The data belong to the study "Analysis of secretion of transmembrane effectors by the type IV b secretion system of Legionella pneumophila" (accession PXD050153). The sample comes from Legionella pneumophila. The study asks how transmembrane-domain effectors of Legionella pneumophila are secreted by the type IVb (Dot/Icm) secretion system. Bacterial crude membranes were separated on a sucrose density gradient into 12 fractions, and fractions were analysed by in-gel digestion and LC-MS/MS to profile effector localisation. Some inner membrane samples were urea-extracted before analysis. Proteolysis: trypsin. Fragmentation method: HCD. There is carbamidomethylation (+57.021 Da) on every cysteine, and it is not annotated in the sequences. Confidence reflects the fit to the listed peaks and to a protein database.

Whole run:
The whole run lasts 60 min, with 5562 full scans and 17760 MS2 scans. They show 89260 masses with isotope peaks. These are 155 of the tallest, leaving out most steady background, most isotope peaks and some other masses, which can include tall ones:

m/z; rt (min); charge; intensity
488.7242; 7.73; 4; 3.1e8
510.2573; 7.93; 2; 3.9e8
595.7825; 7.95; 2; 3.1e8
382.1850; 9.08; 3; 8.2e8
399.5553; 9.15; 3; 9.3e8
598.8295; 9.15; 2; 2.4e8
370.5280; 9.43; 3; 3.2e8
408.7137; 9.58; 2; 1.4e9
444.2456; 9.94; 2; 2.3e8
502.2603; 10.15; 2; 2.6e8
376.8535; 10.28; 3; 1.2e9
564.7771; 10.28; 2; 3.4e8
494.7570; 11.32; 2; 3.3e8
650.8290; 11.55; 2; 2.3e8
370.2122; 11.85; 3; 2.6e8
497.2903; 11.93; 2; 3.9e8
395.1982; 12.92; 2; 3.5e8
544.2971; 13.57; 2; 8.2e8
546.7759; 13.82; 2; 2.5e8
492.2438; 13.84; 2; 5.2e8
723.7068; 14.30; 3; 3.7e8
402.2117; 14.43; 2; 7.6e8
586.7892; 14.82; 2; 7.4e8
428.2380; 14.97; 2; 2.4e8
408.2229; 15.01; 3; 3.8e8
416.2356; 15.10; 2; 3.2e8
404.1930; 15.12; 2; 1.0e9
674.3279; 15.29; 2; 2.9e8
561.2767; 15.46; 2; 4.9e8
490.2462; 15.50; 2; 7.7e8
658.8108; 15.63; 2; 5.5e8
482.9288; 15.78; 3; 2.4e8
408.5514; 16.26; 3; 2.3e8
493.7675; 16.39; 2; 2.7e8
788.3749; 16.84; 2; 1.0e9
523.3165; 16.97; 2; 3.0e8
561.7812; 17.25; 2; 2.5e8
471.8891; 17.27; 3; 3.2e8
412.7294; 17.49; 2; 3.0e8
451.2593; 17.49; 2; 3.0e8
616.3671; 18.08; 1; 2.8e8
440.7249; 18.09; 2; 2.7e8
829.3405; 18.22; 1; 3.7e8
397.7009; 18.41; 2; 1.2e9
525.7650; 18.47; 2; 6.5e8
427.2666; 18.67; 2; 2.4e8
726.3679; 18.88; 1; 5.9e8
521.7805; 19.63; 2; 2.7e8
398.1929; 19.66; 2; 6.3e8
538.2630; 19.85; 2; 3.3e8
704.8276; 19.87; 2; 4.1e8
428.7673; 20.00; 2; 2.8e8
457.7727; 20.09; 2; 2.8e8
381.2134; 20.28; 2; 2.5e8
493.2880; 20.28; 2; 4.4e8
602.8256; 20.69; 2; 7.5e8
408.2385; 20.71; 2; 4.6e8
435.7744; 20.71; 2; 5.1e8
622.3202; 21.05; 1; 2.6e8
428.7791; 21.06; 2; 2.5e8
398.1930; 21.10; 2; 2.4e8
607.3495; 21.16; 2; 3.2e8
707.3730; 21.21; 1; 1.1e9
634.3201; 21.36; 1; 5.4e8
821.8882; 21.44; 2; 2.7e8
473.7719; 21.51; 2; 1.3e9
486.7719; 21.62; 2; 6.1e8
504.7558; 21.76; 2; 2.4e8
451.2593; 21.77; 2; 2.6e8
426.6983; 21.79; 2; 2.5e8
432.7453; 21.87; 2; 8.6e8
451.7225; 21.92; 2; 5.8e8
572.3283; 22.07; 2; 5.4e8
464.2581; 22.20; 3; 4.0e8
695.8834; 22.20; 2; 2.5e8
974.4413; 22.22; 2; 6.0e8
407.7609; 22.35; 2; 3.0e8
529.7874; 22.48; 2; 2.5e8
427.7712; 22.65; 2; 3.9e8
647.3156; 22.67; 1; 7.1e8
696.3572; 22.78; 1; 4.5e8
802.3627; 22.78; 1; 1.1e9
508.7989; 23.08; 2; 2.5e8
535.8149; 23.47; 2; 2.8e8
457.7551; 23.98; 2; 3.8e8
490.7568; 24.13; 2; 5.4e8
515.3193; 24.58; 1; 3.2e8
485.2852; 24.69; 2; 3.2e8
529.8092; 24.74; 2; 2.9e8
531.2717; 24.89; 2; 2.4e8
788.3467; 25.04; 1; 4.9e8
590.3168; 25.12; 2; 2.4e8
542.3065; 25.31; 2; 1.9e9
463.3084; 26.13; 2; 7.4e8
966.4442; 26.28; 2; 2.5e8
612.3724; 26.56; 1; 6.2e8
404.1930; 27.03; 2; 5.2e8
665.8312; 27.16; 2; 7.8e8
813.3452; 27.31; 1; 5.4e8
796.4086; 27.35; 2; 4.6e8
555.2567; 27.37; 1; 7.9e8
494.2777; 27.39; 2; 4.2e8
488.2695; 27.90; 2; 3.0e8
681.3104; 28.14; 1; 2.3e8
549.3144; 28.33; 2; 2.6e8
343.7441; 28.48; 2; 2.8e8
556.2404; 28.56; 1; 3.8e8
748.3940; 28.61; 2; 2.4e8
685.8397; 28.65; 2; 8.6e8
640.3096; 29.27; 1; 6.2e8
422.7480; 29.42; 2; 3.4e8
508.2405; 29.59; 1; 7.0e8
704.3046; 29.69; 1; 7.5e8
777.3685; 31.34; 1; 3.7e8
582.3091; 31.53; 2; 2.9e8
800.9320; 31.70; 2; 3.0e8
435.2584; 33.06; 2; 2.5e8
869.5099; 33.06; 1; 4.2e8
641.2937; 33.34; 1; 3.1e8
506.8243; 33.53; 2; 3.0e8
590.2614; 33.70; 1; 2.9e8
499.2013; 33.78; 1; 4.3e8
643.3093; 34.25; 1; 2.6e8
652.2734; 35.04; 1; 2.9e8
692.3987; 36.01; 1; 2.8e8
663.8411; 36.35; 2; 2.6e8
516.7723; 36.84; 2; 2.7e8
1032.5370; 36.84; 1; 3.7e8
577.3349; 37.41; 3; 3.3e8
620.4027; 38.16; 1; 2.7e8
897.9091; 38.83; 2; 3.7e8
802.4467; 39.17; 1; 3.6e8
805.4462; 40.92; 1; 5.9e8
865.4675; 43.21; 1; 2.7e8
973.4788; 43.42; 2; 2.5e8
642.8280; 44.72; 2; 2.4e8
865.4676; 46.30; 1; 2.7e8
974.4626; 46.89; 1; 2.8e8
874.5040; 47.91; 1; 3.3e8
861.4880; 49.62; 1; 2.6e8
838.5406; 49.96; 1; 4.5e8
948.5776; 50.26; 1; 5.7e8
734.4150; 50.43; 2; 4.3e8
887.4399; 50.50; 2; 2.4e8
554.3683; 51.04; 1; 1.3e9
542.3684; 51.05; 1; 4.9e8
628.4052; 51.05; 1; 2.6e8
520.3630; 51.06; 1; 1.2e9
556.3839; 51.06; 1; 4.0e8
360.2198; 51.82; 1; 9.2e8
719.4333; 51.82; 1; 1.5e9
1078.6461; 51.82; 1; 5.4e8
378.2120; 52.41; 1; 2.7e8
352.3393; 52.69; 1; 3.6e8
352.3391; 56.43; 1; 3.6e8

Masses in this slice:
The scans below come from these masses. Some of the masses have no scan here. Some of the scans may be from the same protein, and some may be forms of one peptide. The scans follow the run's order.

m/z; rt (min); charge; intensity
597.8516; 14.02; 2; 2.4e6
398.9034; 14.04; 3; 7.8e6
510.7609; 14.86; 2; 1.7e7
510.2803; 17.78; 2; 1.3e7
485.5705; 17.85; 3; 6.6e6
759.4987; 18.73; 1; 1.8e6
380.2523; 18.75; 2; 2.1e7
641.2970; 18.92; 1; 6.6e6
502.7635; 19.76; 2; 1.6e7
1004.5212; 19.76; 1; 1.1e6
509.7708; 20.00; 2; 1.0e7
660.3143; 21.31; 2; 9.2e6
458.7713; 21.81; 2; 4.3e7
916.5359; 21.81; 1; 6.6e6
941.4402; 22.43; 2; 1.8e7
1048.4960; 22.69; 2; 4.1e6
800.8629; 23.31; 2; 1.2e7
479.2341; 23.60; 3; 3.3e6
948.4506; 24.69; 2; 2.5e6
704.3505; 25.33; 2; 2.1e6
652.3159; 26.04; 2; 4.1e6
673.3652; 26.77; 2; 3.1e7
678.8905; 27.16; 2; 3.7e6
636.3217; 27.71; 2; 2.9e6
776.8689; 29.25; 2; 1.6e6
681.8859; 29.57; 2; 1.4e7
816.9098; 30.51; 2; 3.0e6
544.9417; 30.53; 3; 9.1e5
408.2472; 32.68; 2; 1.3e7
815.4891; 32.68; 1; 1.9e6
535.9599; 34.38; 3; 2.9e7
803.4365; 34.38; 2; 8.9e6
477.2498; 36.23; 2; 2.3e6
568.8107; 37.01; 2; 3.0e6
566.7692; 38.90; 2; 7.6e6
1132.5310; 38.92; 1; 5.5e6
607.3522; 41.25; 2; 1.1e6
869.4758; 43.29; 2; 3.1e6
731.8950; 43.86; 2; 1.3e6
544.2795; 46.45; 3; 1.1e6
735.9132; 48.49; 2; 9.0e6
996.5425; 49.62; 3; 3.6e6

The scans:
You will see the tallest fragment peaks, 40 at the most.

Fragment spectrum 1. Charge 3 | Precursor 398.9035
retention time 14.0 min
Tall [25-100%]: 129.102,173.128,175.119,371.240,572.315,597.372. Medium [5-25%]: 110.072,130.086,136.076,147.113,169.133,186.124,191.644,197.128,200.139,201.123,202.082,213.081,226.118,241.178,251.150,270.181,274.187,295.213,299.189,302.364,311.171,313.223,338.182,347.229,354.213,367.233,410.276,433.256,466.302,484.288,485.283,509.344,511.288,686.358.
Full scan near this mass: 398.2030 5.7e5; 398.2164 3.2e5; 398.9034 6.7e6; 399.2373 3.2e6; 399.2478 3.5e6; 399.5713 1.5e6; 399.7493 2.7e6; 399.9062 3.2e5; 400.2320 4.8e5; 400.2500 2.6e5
Assigned peaks: 175.119 y1 +R | 274.187 y2 +V | 371.240 y3 +P | 186.124 y3(2+) | 485.283 y4 +N | 572.315 y5 +S | 686.358 y6 +N | 200.139 b2 +AK | 313.223 b3 +L | 410.276 b4 +P | 509.344 b5 +V | 354.213 y3-NH3 | 295.213 b3-H2O | 197.128 b4-NH3(2+) | 311.171 internal PVN
Likeliest peptide: AKLPVNSNPVR, probability 99%
From: Small ribosomal subunit protein uS14 (rpsN, Q5ZYN0)

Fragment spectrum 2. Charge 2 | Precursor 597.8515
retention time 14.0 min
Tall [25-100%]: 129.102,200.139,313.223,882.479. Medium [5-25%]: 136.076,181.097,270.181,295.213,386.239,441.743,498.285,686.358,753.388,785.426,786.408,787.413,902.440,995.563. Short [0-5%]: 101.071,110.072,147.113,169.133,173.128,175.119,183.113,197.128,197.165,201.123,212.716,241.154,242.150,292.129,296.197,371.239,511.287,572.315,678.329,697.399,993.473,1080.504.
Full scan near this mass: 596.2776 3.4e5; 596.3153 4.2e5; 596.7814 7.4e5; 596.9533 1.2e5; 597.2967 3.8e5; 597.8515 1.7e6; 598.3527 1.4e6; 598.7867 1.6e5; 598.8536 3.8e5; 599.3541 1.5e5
Same neutral mass as scan 1, at another charge and at about the same time. Recurring here: that scan's b2, b3, y1, y3, y5 and y6.
Assigned peaks: 175.119 y1 +R | 371.239 y3 +PV | 572.315 y5 +SN | 686.358 y6 +N | 785.426 y7 +V | 882.479 y8 +P | 441.743 y8(2+) | 995.563 y9 +L | 498.285 y9(2+) | 200.139 b2 +AK | 313.223 b3 +L | 183.113 b2-NH3 | 295.213 b3-H2O | 296.197 b3-NH3 | 169.133 internal PV-CO | 197.128 internal PV
Likeliest peptide: AKLPVNSNPVR, probability 99%
From: Small ribosomal subunit protein uS14 (rpsN, Q5ZYN0)

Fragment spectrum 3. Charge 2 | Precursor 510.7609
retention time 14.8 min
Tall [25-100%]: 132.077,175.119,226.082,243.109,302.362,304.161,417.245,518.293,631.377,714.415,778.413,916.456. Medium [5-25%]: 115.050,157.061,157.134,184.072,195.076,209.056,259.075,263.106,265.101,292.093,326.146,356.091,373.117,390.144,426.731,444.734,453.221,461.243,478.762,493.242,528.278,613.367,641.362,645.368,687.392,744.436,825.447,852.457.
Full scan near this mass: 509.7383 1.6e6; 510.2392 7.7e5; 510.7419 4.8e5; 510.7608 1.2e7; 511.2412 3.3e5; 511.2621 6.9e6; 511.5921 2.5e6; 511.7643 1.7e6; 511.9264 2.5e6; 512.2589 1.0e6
Assigned peaks: 175.119 y1 +R | 304.161 y2 +E | 417.245 y3 +I | 518.293 y4 +T | 631.377 y5 +I | 778.413 y6 +M(+15.99) | 243.109 b2 +NQ | 390.144 b3 +M(+15.99) | 613.367 y5-H2O | 714.415 y6-CH4SO | 444.734 y7-H2O(2+) | 226.082 b2-NH3 | 326.146 b3-CH4SO | 373.117 b3-NH3 | 478.762 parent-CH4SO(2+)
Likeliest peptide: NQM(+15.99)ITIER, probability 99%
From: Type 4 coupling protein DotL (dotL, Q5ZYC6)

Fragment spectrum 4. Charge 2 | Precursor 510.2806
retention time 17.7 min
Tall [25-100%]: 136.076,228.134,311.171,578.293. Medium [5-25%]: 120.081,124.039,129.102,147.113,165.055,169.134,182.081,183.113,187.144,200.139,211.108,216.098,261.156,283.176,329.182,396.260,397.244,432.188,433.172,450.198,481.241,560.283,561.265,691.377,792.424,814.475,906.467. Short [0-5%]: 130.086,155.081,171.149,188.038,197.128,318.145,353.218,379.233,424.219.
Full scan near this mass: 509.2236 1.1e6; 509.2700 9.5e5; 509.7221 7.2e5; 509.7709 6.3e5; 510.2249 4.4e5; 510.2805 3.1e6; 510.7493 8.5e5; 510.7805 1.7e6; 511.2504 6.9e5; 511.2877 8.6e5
Assigned peaks: 147.113 y1 +K | 261.156 y2 +N | 424.219 y3 +Y | 481.241 y4 +G | 578.293 y5 +P | 691.377 y6 +L | 792.424 y7 +T | 906.467 y8 +N | 228.134 b2 +LN | 329.182 b3 +T | 129.102 y1-H2O | 130.086 y1-NH3 | 561.265 y5-NH3 | 211.108 b2-NH3 | 311.171 b3-H2O | 200.139 a2 | 155.081 internal PG | 216.098 internal NT | 318.145 internal PGY | 432.188 internal PGYN | 136.076 imm. Y
Likeliest peptide: LNTLPGYNK, probability 99%
From: Type 4 coupling protein DotL (dotL, Q5ZYC6)

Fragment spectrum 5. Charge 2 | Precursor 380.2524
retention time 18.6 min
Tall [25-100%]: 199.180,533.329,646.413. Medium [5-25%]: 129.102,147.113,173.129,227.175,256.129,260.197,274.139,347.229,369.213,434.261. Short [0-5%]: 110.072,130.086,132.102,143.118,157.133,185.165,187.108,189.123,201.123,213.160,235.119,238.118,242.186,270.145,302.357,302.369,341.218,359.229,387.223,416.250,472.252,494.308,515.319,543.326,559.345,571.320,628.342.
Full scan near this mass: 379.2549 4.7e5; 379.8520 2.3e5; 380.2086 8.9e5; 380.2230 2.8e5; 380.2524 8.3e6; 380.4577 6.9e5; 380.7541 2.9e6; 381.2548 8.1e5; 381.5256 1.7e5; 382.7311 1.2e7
Assigned peaks: 147.113 y1 +K | 260.197 y2 +L | 347.229 y3 +S | 434.261 y4 +S | 533.329 y5 +V | 646.413 y6 +I | 227.175 b2 +II | 129.102 y1-H2O | 130.086 y1-NH3 | 242.186 y2-H2O | 416.250 y4-H2O | 515.319 y5-H2O | 199.180 a2 | 173.129 internal SL-CO | 185.165 internal IV-CO | 187.108 internal VS | 201.123 internal SL | 213.160 internal IV | 256.129 internal VSS-H2O | 274.139 internal VSS | 387.223 internal IVSS
Likeliest peptide: IIVSSLK, probability 99%
From: Type 4 coupling protein DotL (dotL, Q5ZYC6)

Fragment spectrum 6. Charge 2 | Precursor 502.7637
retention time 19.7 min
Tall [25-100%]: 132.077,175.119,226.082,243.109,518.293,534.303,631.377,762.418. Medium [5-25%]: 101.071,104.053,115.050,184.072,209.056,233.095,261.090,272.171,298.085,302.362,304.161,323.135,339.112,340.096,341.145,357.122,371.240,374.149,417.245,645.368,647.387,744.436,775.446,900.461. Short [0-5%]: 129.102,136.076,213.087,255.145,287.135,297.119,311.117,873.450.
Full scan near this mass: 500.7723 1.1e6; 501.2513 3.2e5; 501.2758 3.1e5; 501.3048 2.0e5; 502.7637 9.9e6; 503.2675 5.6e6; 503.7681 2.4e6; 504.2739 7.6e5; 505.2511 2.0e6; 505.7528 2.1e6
Relative to scan 3, the neutral mass is about 15.99 Da lighter. The peaks in common include that scan's b2, y1, y2, y3, y4 and y5. Moved by the same mass: that scan's b3 to 374.149, y6 to 762.418.
Assigned peaks: 175.119 y1 +R | 304.161 y2 +E | 417.245 y3 +I | 518.293 y4 +T | 631.377 y5 +I | 762.418 y6 +M | 243.109 b2 +NQ | 374.149 b3 +M | 287.135 y2-NH3 | 873.450 y7-NH3 | 226.082 b2-NH3 | 357.122 b3-NH3 | 101.071 imm. Q | 104.053 imm. M
Likeliest peptide: NQMITIER, probability 99%
From: Type 4 coupling protein DotL (dotL, Q5ZYC6)

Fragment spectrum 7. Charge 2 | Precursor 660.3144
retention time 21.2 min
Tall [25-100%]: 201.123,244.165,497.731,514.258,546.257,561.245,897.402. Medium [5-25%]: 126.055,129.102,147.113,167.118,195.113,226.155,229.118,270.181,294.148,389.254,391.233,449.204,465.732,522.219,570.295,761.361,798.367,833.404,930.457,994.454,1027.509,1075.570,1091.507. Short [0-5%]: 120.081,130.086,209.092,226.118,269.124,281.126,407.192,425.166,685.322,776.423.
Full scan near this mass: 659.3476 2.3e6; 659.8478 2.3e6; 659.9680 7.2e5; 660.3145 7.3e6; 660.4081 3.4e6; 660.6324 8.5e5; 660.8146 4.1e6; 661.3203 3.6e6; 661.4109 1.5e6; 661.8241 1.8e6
Assigned peaks: 147.113 y1 +K | 294.148 y2 +M(+15.99) | 570.295 y4 +YL | 685.322 y5 +D | 897.402 y7 +PD | 449.204 y7(2+) | 994.454 y8 +P | 497.731 y8(2+) | 1091.507 y9 +P | 546.257 y9(2+) | 229.118 b2 +VE | 129.102 y1-H2O | 130.086 y1-NH3 | 833.404 y7-CH4SO | 930.457 y8-CH4SO | 465.732 y8-CH4SO(2+) | 1027.509 y9-CH4SO | 514.258 y9-CH4SO(2+) | 201.123 a2 | 167.118 internal PP-CO | 195.113 internal PP | 407.192 internal PPPD | 425.166 internal PPDD | 522.219 internal PPPDD
Likeliest peptide: VEPPPDDYLM(+15.99)K, probability 99%
From: Type 4 coupling protein DotL (dotL, Q5ZYC6)

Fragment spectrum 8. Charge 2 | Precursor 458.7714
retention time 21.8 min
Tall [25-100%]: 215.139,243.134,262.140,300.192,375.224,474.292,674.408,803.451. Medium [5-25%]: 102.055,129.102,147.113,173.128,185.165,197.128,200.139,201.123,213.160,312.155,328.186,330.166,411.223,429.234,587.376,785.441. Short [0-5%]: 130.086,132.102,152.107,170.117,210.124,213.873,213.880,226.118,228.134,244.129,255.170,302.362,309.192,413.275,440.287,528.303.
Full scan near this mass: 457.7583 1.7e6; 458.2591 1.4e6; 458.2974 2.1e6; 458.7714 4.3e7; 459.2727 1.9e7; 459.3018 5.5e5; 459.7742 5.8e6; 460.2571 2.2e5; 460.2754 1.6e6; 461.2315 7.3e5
Assigned peaks: 147.113 y1 +K | 262.140 y2 +D | 375.224 y3 +I | 474.292 y4 +V | 587.376 y5 +I | 674.408 y6 +S | 803.451 y7 +E | 243.134 b2 +LE | 330.166 b3 +S | 129.102 y1-H2O | 130.086 y1-NH3 | 244.129 y2-H2O | 785.441 y7-H2O | 312.155 b3-H2O | 215.139 a2 | 173.128 internal SI-CO | 185.165 internal IV-CO | 201.123 internal SI | 213.160 internal IV | 300.192 internal SIV | 328.186 internal VID | 413.275 internal SIVI | 429.234 internal ESIV | 102.055 imm. E
Likeliest peptide: LESIVIDK, probability 99%
From: Type 4 coupling protein DotL (dotL, Q5ZYC6)

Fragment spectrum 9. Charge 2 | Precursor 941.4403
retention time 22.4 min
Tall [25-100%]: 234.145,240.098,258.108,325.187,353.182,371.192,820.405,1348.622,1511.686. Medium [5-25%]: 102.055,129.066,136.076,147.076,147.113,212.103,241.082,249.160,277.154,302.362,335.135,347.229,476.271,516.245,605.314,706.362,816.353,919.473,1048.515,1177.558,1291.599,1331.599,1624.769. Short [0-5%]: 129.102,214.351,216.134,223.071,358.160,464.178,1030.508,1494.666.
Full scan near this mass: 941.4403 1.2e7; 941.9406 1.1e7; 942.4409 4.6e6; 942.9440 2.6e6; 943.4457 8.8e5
Assigned peaks: 147.113 y1 +K | 234.145 y2 +S | 347.229 y3 +I | 476.271 y4 +E | 605.314 y5 +E | 706.362 y6 +T | 820.405 y7 +N | 919.473 y8 +V | 1048.515 y9 +E | 1177.558 y10 +E | 1291.599 y11 +N | 1348.622 y12 +G | 1511.686 y13 +Y | 1624.769 y14 +I | 258.108 b2 +EQ | 371.192 b3 +I | 129.102 y1-H2O | 216.134 y2-H2O | 1030.508 y9-H2O | 1331.599 y12-NH3 | 1494.666 y13-NH3 | 240.098 b2-H2O | 241.082 b2-NH3 | 353.182 b3-H2O | 516.245 b4-H2O | 816.353 b7-H2O | 102.055 a1 | 249.160 internal IY-CO | 277.154 internal IY | 335.135 internal YGN | 358.160 internal EEV | 464.178 internal YGNE | 136.076 imm. Y
Likeliest peptide: EQIYGNEEVNTEEISK, probability 99%
From: DUF962 domain-containing protein (JBJ86_13545, A0AAN5PJ60)

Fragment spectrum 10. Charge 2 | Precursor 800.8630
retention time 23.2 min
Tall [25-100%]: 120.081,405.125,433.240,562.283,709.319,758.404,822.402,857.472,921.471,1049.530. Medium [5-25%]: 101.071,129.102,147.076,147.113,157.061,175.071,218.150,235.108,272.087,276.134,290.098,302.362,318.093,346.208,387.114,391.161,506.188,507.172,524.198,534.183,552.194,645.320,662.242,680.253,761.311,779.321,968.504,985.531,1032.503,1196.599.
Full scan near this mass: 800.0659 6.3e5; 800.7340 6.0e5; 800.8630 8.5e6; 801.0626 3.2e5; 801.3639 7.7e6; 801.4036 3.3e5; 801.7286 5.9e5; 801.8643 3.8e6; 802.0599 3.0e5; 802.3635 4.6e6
Assigned peaks: 147.113 y1 +K | 218.150 y2 +A | 346.208 y3 +Q | 433.240 y4 +S | 562.283 y5 +E | 709.319 y6 +M(+15.99) | 822.402 y7 +I | 921.471 y8 +V | 1049.530 y9 +Q | 1196.599 y10 +F | 175.071 b2 +SS | 290.098 b3 +D | 405.125 b4 +D | 552.194 b5 +F | 680.253 b6 +Q | 779.321 b7 +V | 129.102 y1-H2O | 645.320 y6-CH4SO | 758.404 y7-CH4SO | 857.472 y8-CH4SO | 985.531 y9-CH4SO | 1032.503 y9-NH3 | 157.061 b2-H2O | 272.087 b3-H2O | 387.114 b4-H2O | 534.183 b5-H2O | 662.242 b6-H2O | 761.311 b7-H2O | 147.076 a2 | 524.198 a5 | 276.134 internal FQ | 318.093 internal SDD | 391.161 internal DFQ | 506.188 internal DDFQ | 101.071 imm. Q | 120.081 imm. F
Likeliest peptide: SSDDFQVIM(+15.99)ESQAK, probability 99%
From: Small ribosomal subunit protein uS14 (rpsN, Q5ZYN0)

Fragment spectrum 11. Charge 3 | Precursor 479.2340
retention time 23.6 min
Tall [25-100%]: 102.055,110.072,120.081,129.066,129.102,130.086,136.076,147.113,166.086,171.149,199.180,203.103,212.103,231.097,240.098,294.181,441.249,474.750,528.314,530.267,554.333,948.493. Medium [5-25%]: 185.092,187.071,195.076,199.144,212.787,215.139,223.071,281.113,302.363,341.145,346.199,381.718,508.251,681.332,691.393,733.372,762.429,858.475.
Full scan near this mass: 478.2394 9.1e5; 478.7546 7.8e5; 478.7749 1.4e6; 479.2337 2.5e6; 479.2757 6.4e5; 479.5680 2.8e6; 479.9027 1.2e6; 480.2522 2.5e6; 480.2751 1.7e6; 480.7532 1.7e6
Assigned peaks: 147.113 y1 +K | 294.181 y2 +F | 441.249 y3 +F | 554.333 y4 +I | 691.393 y5 +H | 346.199 y5(2+) | 762.429 y6 +A | 381.718 y6(2+) | 948.493 y8 +GE | 474.750 y8(2+) | 129.102 y1-H2O | 130.086 y1-NH3 | 530.267 y9-H2O(2+) | 240.098 b2-H2O | 341.145 b3-H2O | 102.055 a1 | 187.071 internal EG | 203.103 internal TE-CO | 231.097 internal TE | 110.072 imm. H | 120.081 imm. F
Likeliest peptide: EQTEGEAHIFFK, probability 99%
From: Type 4 coupling protein DotL (dotL, Q5ZYC6)

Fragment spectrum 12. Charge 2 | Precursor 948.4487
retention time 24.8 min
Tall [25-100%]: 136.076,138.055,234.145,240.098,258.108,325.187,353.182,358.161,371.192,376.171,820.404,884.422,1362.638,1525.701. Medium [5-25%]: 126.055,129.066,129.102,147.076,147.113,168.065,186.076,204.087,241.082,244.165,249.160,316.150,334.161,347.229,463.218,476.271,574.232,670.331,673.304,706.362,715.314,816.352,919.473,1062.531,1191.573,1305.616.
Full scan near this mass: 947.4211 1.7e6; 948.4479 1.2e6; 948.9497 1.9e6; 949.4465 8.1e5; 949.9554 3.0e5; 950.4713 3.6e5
Compared with scan 9, the neutral mass is about 14.02 Da heavier. The peaks in common include that scan's b3, y1, y2, y3, y4, y6, y7 and y8. Moved by the same mass: scan 9's y9 to 1062.531, y10 to 1191.573, y11 to 1305.616, y12 to 1362.638, y13 to 1525.701.
Assigned peaks: 147.113 y1 +K | 234.145 y2 +S | 347.229 y3 +I | 476.271 y4 +E | 706.362 y6 +TE | 820.404 y7 +N | 919.473 y8 +V | 1062.531 y9 +E(+14.02) | 1191.573 y10 +E | 1305.616 y11 +N | 1362.638 y12 +G | 1525.701 y13 +Y | 258.108 b2 +EQ | 371.192 b3 +I | 129.102 y1-H2O | 673.304 y12-NH3(2+) | 240.098 b2-H2O | 241.082 b2-NH3 | 353.182 b3-H2O | 816.352 b7-H2O | 136.076 imm. Y
Likeliest peptide: EQIYGNEE(+14.02)VNTEEISK, probability 90%
From: DUF962 domain-containing protein (JBJ86_13545, A0AAN5PJ60)

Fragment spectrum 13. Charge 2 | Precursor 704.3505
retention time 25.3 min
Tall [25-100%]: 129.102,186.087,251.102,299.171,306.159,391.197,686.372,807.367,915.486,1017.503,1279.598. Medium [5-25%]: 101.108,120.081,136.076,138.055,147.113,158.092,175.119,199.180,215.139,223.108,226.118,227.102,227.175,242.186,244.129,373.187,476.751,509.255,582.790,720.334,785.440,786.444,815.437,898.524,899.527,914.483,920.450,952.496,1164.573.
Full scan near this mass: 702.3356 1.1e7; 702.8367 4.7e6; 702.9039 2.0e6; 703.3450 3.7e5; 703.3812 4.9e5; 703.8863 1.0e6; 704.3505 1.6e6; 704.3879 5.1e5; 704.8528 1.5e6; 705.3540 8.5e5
Assigned peaks: 175.119 y1 +R | 306.159 y2 +M | 720.334 y6 | 807.367 y7 +S | 920.450 y8 +L | 1017.503 y9 +P | 509.255 y9(2+) | 1164.573 y10 +F | 582.790 y10(2+) | 1279.598 y11 +D | 244.129 b2 +KD | 391.197 b3 +F | 158.092 y1-NH3 | 226.118 b2-H2O | 227.102 b2-NH3 | 373.187 b3-H2O | 101.108 a1 | 120.081 imm. F
Likeliest peptide: KDFPLSGEVEMR, probability 99%
From: NADH-quinone oxidoreductase subunit C (nuoC, Q5ZRU0)

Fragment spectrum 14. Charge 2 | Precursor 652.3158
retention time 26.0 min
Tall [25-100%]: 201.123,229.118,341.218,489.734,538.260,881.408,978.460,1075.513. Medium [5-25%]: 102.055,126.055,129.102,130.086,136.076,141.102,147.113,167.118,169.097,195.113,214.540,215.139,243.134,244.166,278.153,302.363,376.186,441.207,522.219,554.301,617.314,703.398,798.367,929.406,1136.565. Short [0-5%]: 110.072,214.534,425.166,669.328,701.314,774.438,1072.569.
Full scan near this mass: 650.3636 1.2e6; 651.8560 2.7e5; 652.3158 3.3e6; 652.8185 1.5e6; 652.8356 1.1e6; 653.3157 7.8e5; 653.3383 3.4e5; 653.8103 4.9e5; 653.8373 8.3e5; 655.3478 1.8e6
Compared with scan 7, the neutral mass is about 16.00 Da lighter. Recurring here: scan 7's b2 and y1. Moved by the same mass, divided by the ion's charge: that scan's y2 to 278.153, y4 to 554.301, y5 to 669.328, y7 to 881.408, y7(2+) to 441.207.
Assigned peaks: 147.113 y1 +K | 278.153 y2 +M | 554.301 y4 +YL | 669.328 y5 +D | 881.408 y7 +PD | 441.207 y7(2+) | 978.460 y8 +P | 489.734 y8(2+) | 1075.513 y9 +P | 538.260 y9(2+) | 229.118 b2 +VE | 129.102 y1-H2O | 130.086 y1-NH3 | 201.123 a2 | 167.118 internal PP-CO | 195.113 internal PP | 425.166 internal PPDD | 522.219 internal PPPDD | 701.314 internal PPDDYL | 102.055 imm. E | 136.076 imm. Y
Likeliest peptide: VEPPPDDYLMK, probability 99%
From: Type 4 coupling protein DotL (dotL, Q5ZYC6)

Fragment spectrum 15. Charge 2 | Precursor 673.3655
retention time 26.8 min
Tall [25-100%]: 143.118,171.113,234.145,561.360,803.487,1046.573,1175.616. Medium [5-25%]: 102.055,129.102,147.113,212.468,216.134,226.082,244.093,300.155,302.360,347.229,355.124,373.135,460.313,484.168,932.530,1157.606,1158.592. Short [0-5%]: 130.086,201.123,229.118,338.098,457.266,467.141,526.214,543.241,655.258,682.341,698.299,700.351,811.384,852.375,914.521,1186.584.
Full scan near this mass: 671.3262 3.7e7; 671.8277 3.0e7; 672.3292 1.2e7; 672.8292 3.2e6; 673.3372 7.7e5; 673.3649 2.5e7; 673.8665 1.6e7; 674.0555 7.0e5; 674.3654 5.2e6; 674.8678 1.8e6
Assigned peaks: 147.113 y1 +K | 234.145 y2 +S | 347.229 y3 +I | 460.313 y4 +L | 561.360 y5 +T | 803.487 y7 +EI | 932.530 y8 +E | 1046.573 y9 +N | 1175.616 y10 +E | 171.113 b2 +AV | 300.155 b3 +E | 543.241 b5 +NE | 129.102 y1-H2O | 130.086 y1-NH3 | 216.134 y2-H2O | 914.521 y8-H2O | 1157.606 y10-H2O | 1158.592 y10-NH3 | 526.214 b5-NH3 | 655.258 b6-NH3 | 143.118 a2 | 201.123 internal IS | 226.082 internal EN-H2O | 229.118 internal VE | 244.093 internal EN | 355.124 internal ENE-H2O | 373.135 internal ENE | 457.266 internal EITL | 102.055 imm. E
Likeliest peptide: AVENEEITLISK, probability 99%
From: Type 4 coupling protein DotL (dotL, Q5ZYC6)

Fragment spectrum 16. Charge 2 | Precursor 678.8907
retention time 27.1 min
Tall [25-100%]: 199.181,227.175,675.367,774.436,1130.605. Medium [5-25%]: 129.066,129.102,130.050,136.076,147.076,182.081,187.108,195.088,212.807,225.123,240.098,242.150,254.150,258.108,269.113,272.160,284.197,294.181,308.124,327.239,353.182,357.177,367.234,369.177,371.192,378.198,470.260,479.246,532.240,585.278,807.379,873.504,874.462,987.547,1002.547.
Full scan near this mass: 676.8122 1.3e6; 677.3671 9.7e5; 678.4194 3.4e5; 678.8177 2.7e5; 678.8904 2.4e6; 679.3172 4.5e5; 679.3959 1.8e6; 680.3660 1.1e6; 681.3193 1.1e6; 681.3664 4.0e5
Assigned peaks: 378.198 y4 | 479.246 y5 +T | 675.367 y7 +PV | 774.436 y8 +V | 873.504 y9 +V | 1002.547 y10 +E | 1130.605 y12 +GA | 227.175 b2 +LL | 284.197 b3 +G | 129.102 y1-H2O | 199.181 a2 | 129.066 internal GA | 240.098 internal GAE-H2O | 242.150 internal LGA | 258.108 internal GAE | 357.177 internal GAEV | 371.192 internal LGAE
Likeliest peptide: LLGAEVVPVTSGSK, probability 99%
From: Tryptophan synthase beta chain (trpB, Q5ZVY4)

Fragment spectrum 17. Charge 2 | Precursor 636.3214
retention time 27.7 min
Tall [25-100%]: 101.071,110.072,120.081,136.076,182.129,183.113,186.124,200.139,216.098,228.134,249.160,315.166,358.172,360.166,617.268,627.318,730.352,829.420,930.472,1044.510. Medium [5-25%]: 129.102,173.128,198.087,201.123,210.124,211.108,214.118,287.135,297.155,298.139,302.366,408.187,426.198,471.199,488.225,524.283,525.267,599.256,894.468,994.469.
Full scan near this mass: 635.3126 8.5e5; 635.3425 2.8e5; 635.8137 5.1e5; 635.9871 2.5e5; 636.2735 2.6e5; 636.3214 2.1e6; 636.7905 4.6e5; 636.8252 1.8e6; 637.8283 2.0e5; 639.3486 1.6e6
Assigned peaks: 360.166 y3 +HGF | 488.225 y4 +Q | 617.268 y5 +E | 730.352 y6 +L | 829.420 y7 +V | 1044.510 y9 +SQ | 228.134 b2 +QV | 315.166 b3 +S | 525.267 b9(2+) | 471.199 y4-NH3 | 599.256 y5-H2O | 210.124 b2-H2O | 211.108 b2-NH3 | 297.155 b3-H2O | 298.139 b3-NH3 | 426.198 b4-NH3 | 524.283 b5-H2O | 894.468 b8-H2O | 101.071 a1 | 200.139 a2 | 627.318 parent-H2O(2+) | 198.087 internal SQ-H2O | 216.098 internal SQ | 110.072 imm. H | 120.081 imm. F
Likeliest peptide: QVSQVLEQHGF, probability 99%
From: Type 4 coupling protein DotL (dotL, Q5ZYC6)

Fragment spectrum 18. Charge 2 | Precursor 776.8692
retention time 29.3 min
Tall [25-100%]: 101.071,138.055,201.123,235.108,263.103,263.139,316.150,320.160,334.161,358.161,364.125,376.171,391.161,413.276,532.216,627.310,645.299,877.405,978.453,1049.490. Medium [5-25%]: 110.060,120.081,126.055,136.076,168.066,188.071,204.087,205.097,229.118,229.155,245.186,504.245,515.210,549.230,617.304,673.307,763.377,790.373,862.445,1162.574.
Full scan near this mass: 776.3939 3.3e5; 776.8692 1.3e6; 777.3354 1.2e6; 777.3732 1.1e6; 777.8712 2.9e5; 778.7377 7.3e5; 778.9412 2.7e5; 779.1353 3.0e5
Assigned peaks: 627.310 y5 | 790.373 y6 +Y | 877.405 y7 +S | 978.453 y8 +T | 1049.490 y9 +A | 1162.574 y10 +I | 263.103 b2 +DF | 391.161 b3 +Q | 504.245 b4 +I | 235.108 a2 | 101.071 imm. Q | 120.081 imm. F | 136.076 imm. Y
Likeliest peptide: DFQIATSYPPEER, probability 99%
From: Type 4 coupling protein DotL (dotL, Q5ZYC6)

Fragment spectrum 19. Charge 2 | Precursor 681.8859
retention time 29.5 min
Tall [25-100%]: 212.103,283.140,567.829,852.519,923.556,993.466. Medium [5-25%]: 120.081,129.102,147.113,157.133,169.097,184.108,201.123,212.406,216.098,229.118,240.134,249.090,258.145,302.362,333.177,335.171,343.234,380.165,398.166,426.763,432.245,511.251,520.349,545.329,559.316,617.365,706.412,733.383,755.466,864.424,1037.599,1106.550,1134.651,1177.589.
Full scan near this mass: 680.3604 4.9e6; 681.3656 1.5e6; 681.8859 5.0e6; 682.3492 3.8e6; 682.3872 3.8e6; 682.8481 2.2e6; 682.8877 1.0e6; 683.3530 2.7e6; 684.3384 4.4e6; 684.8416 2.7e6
Assigned peaks: 147.113 y1 +K | 333.177 y3 +AD | 432.245 y4 +V | 545.329 y5 +L | 755.466 y7 +PI | 852.519 y8 +P | 426.763 y8(2+) | 923.556 y9 +A | 1037.599 y10 +N | 1134.651 y11 +P | 567.829 y11(2+) | 229.118 b2 +ID | 511.251 b5 +PNA | 129.102 y1-H2O | 559.316 y11-NH3(2+) | 201.123 a2 | 169.097 internal AP | 184.108 internal PN-CO | 212.103 internal PN | 283.140 internal PNA | 398.166 internal DPNA | 520.349 internal PPILV
Likeliest peptide: IDPNAPPILVADK, probability 99%
From: Type 4 coupling protein DotL (dotL, Q5ZYC6)

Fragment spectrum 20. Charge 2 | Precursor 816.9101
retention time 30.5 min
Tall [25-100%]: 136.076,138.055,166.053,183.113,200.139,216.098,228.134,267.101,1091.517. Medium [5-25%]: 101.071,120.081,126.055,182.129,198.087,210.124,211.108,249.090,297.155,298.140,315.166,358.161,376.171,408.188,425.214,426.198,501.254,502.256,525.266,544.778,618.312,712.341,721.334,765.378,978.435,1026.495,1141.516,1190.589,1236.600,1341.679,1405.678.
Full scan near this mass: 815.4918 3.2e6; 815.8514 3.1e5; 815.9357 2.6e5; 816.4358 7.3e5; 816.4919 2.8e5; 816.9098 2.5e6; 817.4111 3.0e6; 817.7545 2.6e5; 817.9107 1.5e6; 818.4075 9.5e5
Against scan 17, the neutral mass is about 361.18 Da heavier. The peaks in common include that scan's b2 and b3. Moved by the same mass: that scan's y3 to 721.334 (y6 here), y5 to 978.435 (y8 here), y6 to 1091.517 (y9 here), y7 to 1190.589 (y10 here), y9 to 1405.678 (y12 here).
Assigned peaks: 166.053 y1 +M(+15.99) | 267.101 y2 +T | 721.334 y6 | 978.435 y8 +EQ | 1091.517 y9 +L | 1190.589 y10 +V | 1405.678 y12 +SQ | 228.134 b2 +QV | 315.166 b3 +S | 249.090 y2-H2O | 1341.679 y12-CH4SO | 210.124 b2-H2O | 211.108 b2-NH3 | 297.155 b3-H2O | 298.140 b3-NH3 | 425.214 b4-H2O | 426.198 b4-NH3 | 544.778 b10-H2O(2+) | 1236.600 b11-NH3 | 618.312 b11-H2O(2+) | 101.071 a1 | 200.139 a2 | 198.087 internal SQ-H2O | 216.098 internal SQ | 120.081 imm. F
Likeliest peptide: QVSQVLEQHGFITM(+15.99), probability 98%
From: Type 4 coupling protein DotL (dotL, Q5ZYC6)

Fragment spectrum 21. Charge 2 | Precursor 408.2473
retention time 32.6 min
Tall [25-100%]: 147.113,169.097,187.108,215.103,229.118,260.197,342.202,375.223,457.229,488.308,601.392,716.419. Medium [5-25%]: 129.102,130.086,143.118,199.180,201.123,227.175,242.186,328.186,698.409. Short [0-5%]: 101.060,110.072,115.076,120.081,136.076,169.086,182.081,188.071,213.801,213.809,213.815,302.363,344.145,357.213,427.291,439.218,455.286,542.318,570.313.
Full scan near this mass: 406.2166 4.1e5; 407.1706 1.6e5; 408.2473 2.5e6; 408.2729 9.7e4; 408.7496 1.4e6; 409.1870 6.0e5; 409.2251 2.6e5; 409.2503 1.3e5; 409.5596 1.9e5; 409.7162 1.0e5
Assigned peaks: 147.113 y1 +K | 260.197 y2 +L | 375.223 y3 +D | 488.308 y4 +L | 601.392 y5 +L | 716.419 y6 +D | 215.103 b2 +VD | 328.186 b3 +L | 129.102 y1-H2O | 130.086 y1-NH3 | 242.186 y2-H2O | 357.213 y3-H2O | 698.409 y6-H2O | 187.108 a2 | 199.180 internal LL-CO | 201.123 internal DL-CO | 227.175 internal LL | 229.118 internal DL | 342.202 internal DLL | 455.286 internal LLDL | 457.229 internal DLLD
Likeliest peptide: VDLLDLK, probability 99%
From: Type 4 coupling protein DotL (dotL, Q5ZYC6)

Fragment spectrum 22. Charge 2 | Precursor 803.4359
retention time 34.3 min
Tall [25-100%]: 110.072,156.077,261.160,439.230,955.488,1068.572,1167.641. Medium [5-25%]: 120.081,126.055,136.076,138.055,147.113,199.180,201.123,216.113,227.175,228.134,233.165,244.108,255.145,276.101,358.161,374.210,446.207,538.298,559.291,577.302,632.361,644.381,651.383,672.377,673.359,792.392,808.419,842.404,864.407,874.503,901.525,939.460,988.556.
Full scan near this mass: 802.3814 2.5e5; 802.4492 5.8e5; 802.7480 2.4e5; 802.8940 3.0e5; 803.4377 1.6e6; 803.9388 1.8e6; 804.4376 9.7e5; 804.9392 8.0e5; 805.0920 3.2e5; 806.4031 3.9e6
Assigned peaks: 156.077 y1 +H | 255.145 y2 +V | 439.230 y4 +PS | 538.298 y5 +V | 651.383 y6 +I | 901.525 y8 +HL | 988.556 y9 +S | 673.359 y12(2+) +VEE | 261.160 b2 +LF | 842.404 b7 | 955.488 b8 +L | 1068.572 b9 +I | 1167.641 b10 +V | 233.165 a2 | 199.180 internal LI-CO | 227.175 internal LI | 358.161 internal VEE | 110.072 imm. H | 120.081 imm. F
Likeliest peptide: LFVEESHLIVPSVH, probability 99%
From: NADH-quinone oxidoreductase subunit C (nuoC, Q5ZRU0)

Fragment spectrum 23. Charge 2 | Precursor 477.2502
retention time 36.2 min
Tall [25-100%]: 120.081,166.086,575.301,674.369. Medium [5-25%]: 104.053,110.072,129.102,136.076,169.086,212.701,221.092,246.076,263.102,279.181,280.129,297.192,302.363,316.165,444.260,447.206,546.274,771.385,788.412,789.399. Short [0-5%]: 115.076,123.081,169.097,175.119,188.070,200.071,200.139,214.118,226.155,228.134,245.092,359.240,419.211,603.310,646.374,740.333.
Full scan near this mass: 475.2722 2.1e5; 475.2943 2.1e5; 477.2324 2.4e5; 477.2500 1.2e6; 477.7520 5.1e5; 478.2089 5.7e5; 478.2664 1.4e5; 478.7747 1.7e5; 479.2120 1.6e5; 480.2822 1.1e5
Assigned peaks: 166.086 y1 +F | 280.129 y2 +N | 226.155 b2 +KP | 297.192 b3 +A | 444.260 b4 +F | 575.301 b5 +M | 674.369 b6 +V | 788.412 b7 +N | 263.102 y2-NH3 | 279.181 b3-H2O | 214.118 b4-NH3(2+) | 771.385 b7-NH3 | 646.374 a6 | 169.097 internal PA | 316.165 internal PAF | 447.206 internal PAFM | 546.274 internal PAFMV | 104.053 imm. M | 120.081 imm. F
Likeliest peptide: KPAFMVNF, probability 99%
From: DUF962 domain-containing protein (JBJ86_13545, A0AAN5PJ60)

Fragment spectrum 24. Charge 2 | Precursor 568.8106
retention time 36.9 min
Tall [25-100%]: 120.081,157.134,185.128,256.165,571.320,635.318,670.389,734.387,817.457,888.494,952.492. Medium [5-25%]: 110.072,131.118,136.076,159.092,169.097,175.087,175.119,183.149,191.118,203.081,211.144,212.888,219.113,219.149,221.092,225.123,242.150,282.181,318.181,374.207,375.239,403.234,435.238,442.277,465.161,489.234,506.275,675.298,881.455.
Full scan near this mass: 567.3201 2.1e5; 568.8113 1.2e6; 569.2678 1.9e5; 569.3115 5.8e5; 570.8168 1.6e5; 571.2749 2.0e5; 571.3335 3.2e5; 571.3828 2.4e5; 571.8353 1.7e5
Assigned peaks: 175.119 y1 +R | 435.238 y3 +LM(+15.99) | 506.275 y4 +A | 635.318 y5 +E | 734.387 y6 +V | 881.455 y7 +F | 952.492 y8 +A | 185.128 b2 +AI | 256.165 b3 +A | 403.234 b4 +F | 442.277 y4-CH4SO | 571.320 y5-CH4SO | 670.389 y6-CH4SO | 817.457 y7-CH4SO | 888.494 y8-CH4SO | 157.134 a2 | 375.239 a4 | 191.118 internal AF-CO | 219.113 internal AF | 318.181 internal AFV | 120.081 imm. F
Likeliest peptide: AIAFVEALM(+15.99)R, probability 99%
From: Type 4 coupling protein DotL (dotL, Q5ZYC6)

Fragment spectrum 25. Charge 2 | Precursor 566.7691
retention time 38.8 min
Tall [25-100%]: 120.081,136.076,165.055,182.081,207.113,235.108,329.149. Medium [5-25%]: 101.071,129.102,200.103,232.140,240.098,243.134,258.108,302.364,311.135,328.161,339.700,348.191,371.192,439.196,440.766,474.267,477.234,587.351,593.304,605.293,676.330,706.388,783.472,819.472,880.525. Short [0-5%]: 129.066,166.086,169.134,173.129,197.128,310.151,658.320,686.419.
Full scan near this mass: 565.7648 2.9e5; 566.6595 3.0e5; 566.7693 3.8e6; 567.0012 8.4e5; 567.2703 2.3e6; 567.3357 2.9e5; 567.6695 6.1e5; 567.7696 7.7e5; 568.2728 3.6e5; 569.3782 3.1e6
Assigned peaks: 182.081 y1 +Y | 329.149 y2 +F | 235.108 b2 +SF | 348.191 b3 +I | 477.234 b4 +E | 605.293 b5 +Q | 676.330 b6 +A | 439.196 y3-H2O | 658.320 b6-H2O | 207.113 a2 | 200.103 internal QA | 240.098 internal EQ-H2O | 243.134 internal IE | 258.108 internal EQ | 328.161 internal QAQ | 371.192 internal IEQ | 101.071 imm. Q | 120.081 imm. F | 136.076 imm. Y
Likeliest peptide: SFIEQAQFY, probability 99%
From: DUF962 domain-containing protein (JBJ86_13545, A0AAN5PJ60)

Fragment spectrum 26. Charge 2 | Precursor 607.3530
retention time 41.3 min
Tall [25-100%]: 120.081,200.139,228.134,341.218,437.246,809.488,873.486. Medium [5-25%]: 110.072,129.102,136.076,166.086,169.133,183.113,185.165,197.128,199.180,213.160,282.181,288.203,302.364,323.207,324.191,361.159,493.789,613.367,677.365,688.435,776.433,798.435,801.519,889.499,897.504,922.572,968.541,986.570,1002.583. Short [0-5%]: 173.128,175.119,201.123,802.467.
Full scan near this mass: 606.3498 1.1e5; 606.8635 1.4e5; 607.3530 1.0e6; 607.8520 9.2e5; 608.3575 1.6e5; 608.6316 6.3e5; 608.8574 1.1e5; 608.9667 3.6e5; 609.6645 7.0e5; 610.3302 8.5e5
Assigned peaks: 175.119 y1 +R | 288.203 y2 +L | 677.365 y5 +M(+15.99)IE | 776.433 y6 +V | 873.486 y7 +P | 437.246 y7(2+) | 986.570 y8 +L | 493.789 y8(2+) | 228.134 b2 +NL | 341.218 b3 +L | 613.367 y5-CH4SO | 809.488 y7-CH4SO | 922.572 y8-CH4SO | 323.207 b3-H2O | 324.191 b3-NH3 | 200.139 a2 | 169.133 internal PV-CO | 197.128 internal PV
Likeliest peptide: NLLPVM(+15.99)IELR, probability 99%
From: NADH-quinone oxidoreductase subunit C (nuoC, Q5ZRU0)

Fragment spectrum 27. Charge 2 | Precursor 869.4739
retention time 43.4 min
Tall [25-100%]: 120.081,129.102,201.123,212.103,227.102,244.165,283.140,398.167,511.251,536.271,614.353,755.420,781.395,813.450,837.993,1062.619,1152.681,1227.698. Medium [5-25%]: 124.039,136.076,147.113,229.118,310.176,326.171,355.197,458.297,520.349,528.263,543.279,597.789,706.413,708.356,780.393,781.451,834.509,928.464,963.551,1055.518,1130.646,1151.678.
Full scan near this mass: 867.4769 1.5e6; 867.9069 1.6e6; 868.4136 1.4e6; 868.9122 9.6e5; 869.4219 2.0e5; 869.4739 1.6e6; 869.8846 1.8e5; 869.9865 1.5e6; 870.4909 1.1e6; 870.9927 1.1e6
Against scan 19, this peptide measures about 375.18 Da heavier. Shared peaks include that scan's b2 and b5. Moved by the same mass, divided by the ion's charge: scan 19's y3 to 708.356 (y6 here), y7 to 1130.646 (y10 here), y8 to 1227.698 (y11 here), y8(2+) to 614.353 (y11(2+) here), y11(2+) to 755.420 (y14(2+) here).
Assigned peaks: 708.356 y6 | 1130.646 y10 | 1227.698 y11 +P | 614.353 y11(2+) | 755.420 y14(2+) +PNA | 229.118 b2 +ID | 326.171 b3 +P | 511.251 b5 +NA | 201.123 a2 | 283.140 internal PNA | 398.167 internal DPNA | 520.349 internal PPILV | 120.081 imm. F
Likeliest peptide: IDPNAPPILVADKEVF, probability 80%
From: Type 4 coupling protein DotL (dotL, Q5ZYC6), if the peptide is right

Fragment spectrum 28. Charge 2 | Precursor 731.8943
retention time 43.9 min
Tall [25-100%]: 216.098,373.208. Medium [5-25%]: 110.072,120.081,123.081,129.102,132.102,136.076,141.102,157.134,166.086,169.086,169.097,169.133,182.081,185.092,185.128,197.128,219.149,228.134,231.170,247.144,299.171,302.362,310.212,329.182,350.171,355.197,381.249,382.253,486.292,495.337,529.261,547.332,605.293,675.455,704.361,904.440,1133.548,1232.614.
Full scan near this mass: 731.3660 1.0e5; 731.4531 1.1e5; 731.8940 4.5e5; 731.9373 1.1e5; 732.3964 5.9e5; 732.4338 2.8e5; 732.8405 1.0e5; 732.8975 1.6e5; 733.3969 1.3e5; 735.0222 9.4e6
Assigned peaks: 132.102 y1 +L | 231.170 y2 +V | 216.098 b2 +TN | 329.182 b3 +L | 529.261 b5 +AE | 1133.548 b10 | 1232.614 b11 +V | 299.171 internal NLA | 120.081 imm. F
Likeliest peptide: TNLAEVDFKDVVL, probability 99%
From: Type 4 coupling protein DotL (dotL, Q5ZYC6)

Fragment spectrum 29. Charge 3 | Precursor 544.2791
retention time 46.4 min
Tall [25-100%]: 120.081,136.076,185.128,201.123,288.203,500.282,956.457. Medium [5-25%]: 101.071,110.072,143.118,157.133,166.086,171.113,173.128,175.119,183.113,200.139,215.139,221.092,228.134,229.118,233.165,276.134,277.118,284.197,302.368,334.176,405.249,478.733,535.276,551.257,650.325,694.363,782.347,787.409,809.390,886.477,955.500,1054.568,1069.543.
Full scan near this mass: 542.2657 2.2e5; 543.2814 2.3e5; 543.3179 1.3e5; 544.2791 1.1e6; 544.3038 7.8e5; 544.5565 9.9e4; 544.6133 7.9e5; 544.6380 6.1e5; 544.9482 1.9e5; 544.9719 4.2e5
Assigned peaks: 175.119 y1 +R | 288.203 y2 +L | 500.282 y4 +PD | 694.363 y6 +GH | 809.390 y7 +D | 956.457 y8 +F | 478.733 y8(2+) | 1069.543 y9 +L | 535.276 y9(2+) | 229.118 b2 +DL | 201.123 a2 | 143.118 internal GI-CO | 171.113 internal GI | 221.092 internal YG | 284.197 internal GIL | 334.176 internal LYG | 110.072 imm. H | 120.081 imm. F | 136.076 imm. Y
Likeliest peptide: DLYGILFDGHPDLR, probability 99%
From: NADH-quinone oxidoreductase subunit C (nuoC, Q5ZRU0)

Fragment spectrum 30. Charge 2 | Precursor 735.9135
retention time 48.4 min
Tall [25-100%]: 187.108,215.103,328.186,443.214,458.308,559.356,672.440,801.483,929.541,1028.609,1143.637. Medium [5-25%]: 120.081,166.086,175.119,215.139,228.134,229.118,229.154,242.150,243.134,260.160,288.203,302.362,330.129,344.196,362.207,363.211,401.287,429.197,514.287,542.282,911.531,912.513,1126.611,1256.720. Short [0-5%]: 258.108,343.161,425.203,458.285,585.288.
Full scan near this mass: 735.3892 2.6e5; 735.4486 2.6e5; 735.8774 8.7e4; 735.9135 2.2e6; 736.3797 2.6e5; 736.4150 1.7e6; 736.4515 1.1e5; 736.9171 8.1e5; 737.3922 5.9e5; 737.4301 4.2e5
Assigned peaks: 175.119 y1 +R | 288.203 y2 +I | 401.287 y3 +I | 458.308 y4 +G | 559.356 y5 +T | 672.440 y6 +L | 801.483 y7 +E | 929.541 y8 +Q | 1028.609 y9 +V | 1143.637 y10 +D | 1256.720 y11 +I | 215.103 b2 +DV | 328.186 b3 +I | 443.214 b4 +D | 542.282 b5 +V | 911.531 y8-H2O | 912.513 y8-NH3 | 1126.611 y10-NH3 | 425.203 b4-H2O | 187.108 a2 | 514.287 a5 | 215.139 internal LT | 228.134 internal VQ | 229.118 internal ID | 243.134 internal EL | 258.108 internal QE | 343.161 internal DVQ
Likeliest peptide: DVIDVQELTGIIR, probability 99%
From: Type 4 coupling protein DotL (dotL, Q5ZYC6)

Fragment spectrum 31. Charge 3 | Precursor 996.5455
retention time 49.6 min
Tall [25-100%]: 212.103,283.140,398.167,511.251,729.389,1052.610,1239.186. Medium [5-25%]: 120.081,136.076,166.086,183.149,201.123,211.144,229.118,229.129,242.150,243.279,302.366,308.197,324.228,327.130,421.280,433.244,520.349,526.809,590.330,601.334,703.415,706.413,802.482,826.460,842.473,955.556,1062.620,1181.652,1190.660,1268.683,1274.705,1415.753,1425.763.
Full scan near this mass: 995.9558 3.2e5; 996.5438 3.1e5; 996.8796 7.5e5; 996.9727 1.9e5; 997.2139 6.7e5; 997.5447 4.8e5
Relative to scan 19, the neutral mass is about 1624.86 Da heavier. The peaks in common include that scan's b2 and b5. Shifted by that mass, divided by the ion's charge: scan 19's y8(2+) to 1239.186 (y22(2+) here).
Assigned peaks: 729.389 y6 | 842.473 y7 +L | 955.556 y8 +L | 1052.610 y9 +P | 526.809 y9(2+) | 1181.652 y10 +E | 1268.683 y11 +S | 1415.753 y12 +F | 1190.660 y21(2+) | 1239.186 y22(2+) +P | 1274.705 y23(2+) +A | 229.118 b2 +ID | 511.251 b5 +PNA | 201.123 a2 | 183.149 internal PI-CO | 211.144 internal PI | 212.103 internal PN | 283.140 internal PNA | 308.197 internal PPI | 324.228 internal PIL | 327.130 internal DPN | 398.167 internal DPNA | 421.280 internal PPIL | 520.349 internal PPILV | 590.330 internal PNAPPI | 120.081 imm. F
Likeliest peptide: IDPNAPPILVADKEVFSEPLLPINETR, probability 90%
From: Type 4 coupling protein DotL (dotL, Q5ZYC6)

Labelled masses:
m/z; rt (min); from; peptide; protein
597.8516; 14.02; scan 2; AKLPVNSNPVR; rpsN
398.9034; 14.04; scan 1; AKLPVNSNPVR; rpsN
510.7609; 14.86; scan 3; NQM(+15.99)ITIER; dotL
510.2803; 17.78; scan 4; LNTLPGYNK; dotL
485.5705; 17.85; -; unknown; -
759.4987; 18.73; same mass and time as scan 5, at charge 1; IIVSSLK; dotL
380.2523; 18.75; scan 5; IIVSSLK; dotL
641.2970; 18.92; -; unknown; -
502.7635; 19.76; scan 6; NQMITIER; dotL
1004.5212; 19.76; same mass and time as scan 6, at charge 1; NQMITIER; dotL
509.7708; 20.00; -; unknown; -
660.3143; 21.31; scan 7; VEPPPDDYLM(+15.99)K; dotL
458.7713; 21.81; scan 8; LESIVIDK; dotL
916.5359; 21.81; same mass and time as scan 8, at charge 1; LESIVIDK; dotL
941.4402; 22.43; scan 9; EQIYGNEEVNTEEISK; DUF962 domain-containing protein (A0AAN5PJ60)
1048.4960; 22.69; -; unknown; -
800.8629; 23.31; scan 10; SSDDFQVIM(+15.99)ESQAK; rpsN
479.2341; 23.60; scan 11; EQTEGEAHIFFK; dotL
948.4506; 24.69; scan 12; EQIYGNEE(+14.02)VNTEEISK; DUF962 domain-containing protein (A0AAN5PJ60)
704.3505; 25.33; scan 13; KDFPLSGEVEMR; nuoC
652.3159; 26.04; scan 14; VEPPPDDYLMK; dotL
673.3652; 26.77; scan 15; AVENEEITLISK; dotL
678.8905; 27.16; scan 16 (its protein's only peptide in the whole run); LLGAEVVPVTSGSK; trpB (rests on one peptide)
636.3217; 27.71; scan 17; QVSQVLEQHGF; dotL
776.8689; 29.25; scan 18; DFQIATSYPPEER; dotL
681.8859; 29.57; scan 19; IDPNAPPILVADK; dotL
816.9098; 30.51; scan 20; QVSQVLEQHGFITM(+15.99); dotL
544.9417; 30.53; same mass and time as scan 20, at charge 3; QVSQVLEQHGFITM(+15.99); dotL
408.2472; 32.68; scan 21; VDLLDLK; dotL
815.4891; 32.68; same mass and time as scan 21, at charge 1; VDLLDLK; dotL
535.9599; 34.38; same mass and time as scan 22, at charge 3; LFVEESHLIVPSVH; nuoC
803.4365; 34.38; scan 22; LFVEESHLIVPSVH; nuoC
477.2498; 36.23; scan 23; KPAFMVNF; DUF962 domain-containing protein (A0AAN5PJ60)
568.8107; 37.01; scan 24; AIAFVEALM(+15.99)R; dotL
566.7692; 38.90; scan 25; SFIEQAQFY; DUF962 domain-containing protein (A0AAN5PJ60)
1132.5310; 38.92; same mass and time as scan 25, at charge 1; SFIEQAQFY; DUF962 domain-containing protein (A0AAN5PJ60)
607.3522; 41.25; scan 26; NLLPVM(+15.99)IELR; nuoC
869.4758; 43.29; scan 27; IDPNAPPILVADKEVF (uncertain); dotL, if the peptide is right
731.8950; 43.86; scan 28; TNLAEVDFKDVVL; dotL
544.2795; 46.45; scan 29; DLYGILFDGHPDLR; nuoC
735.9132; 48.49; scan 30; DVIDVQELTGIIR; dotL
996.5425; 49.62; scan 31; IDPNAPPILVADKEVFSEPLLPINETR; dotL

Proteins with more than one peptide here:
- Scans 1, 2 and 10: 2 peptides of Small ribosomal subunit protein uS14 (rpsN, Q5ZYN0). These scans cover residues 33-46 and 48-58 of its 100 residues.
- Scans 3, 4, 5, 6, 7, 8, 11, 14, 15, 17, 18, 19, 20, 21, 24, 28, 30 and 31: 16 peptides of Type 4 coupling protein DotL (dotL, Q5ZYC6). These scans cover residues 244-253, 280-287, 314-322, 328-341, 360-372, 397-403, 545-563, 590-600, 622-633, 683-717 and 736-761 of its 783 residues. Scan 27 may belong here too.
- Scans 9, 12, 23 and 25: 3 peptides of DUF962 domain-containing protein (JBJ86_13545, A0AAN5PJ60). These scans cover residues 3-11, 125-132 and 158-173 of its 180 residues.
- Scans 13, 22, 26 and 29: 4 peptides of NADH-quinone oxidoreductase subunit C (nuoC, Q5ZRU0). These scans cover residues 37-46, 120-133, 148-161 and 176-187 of its 227 residues.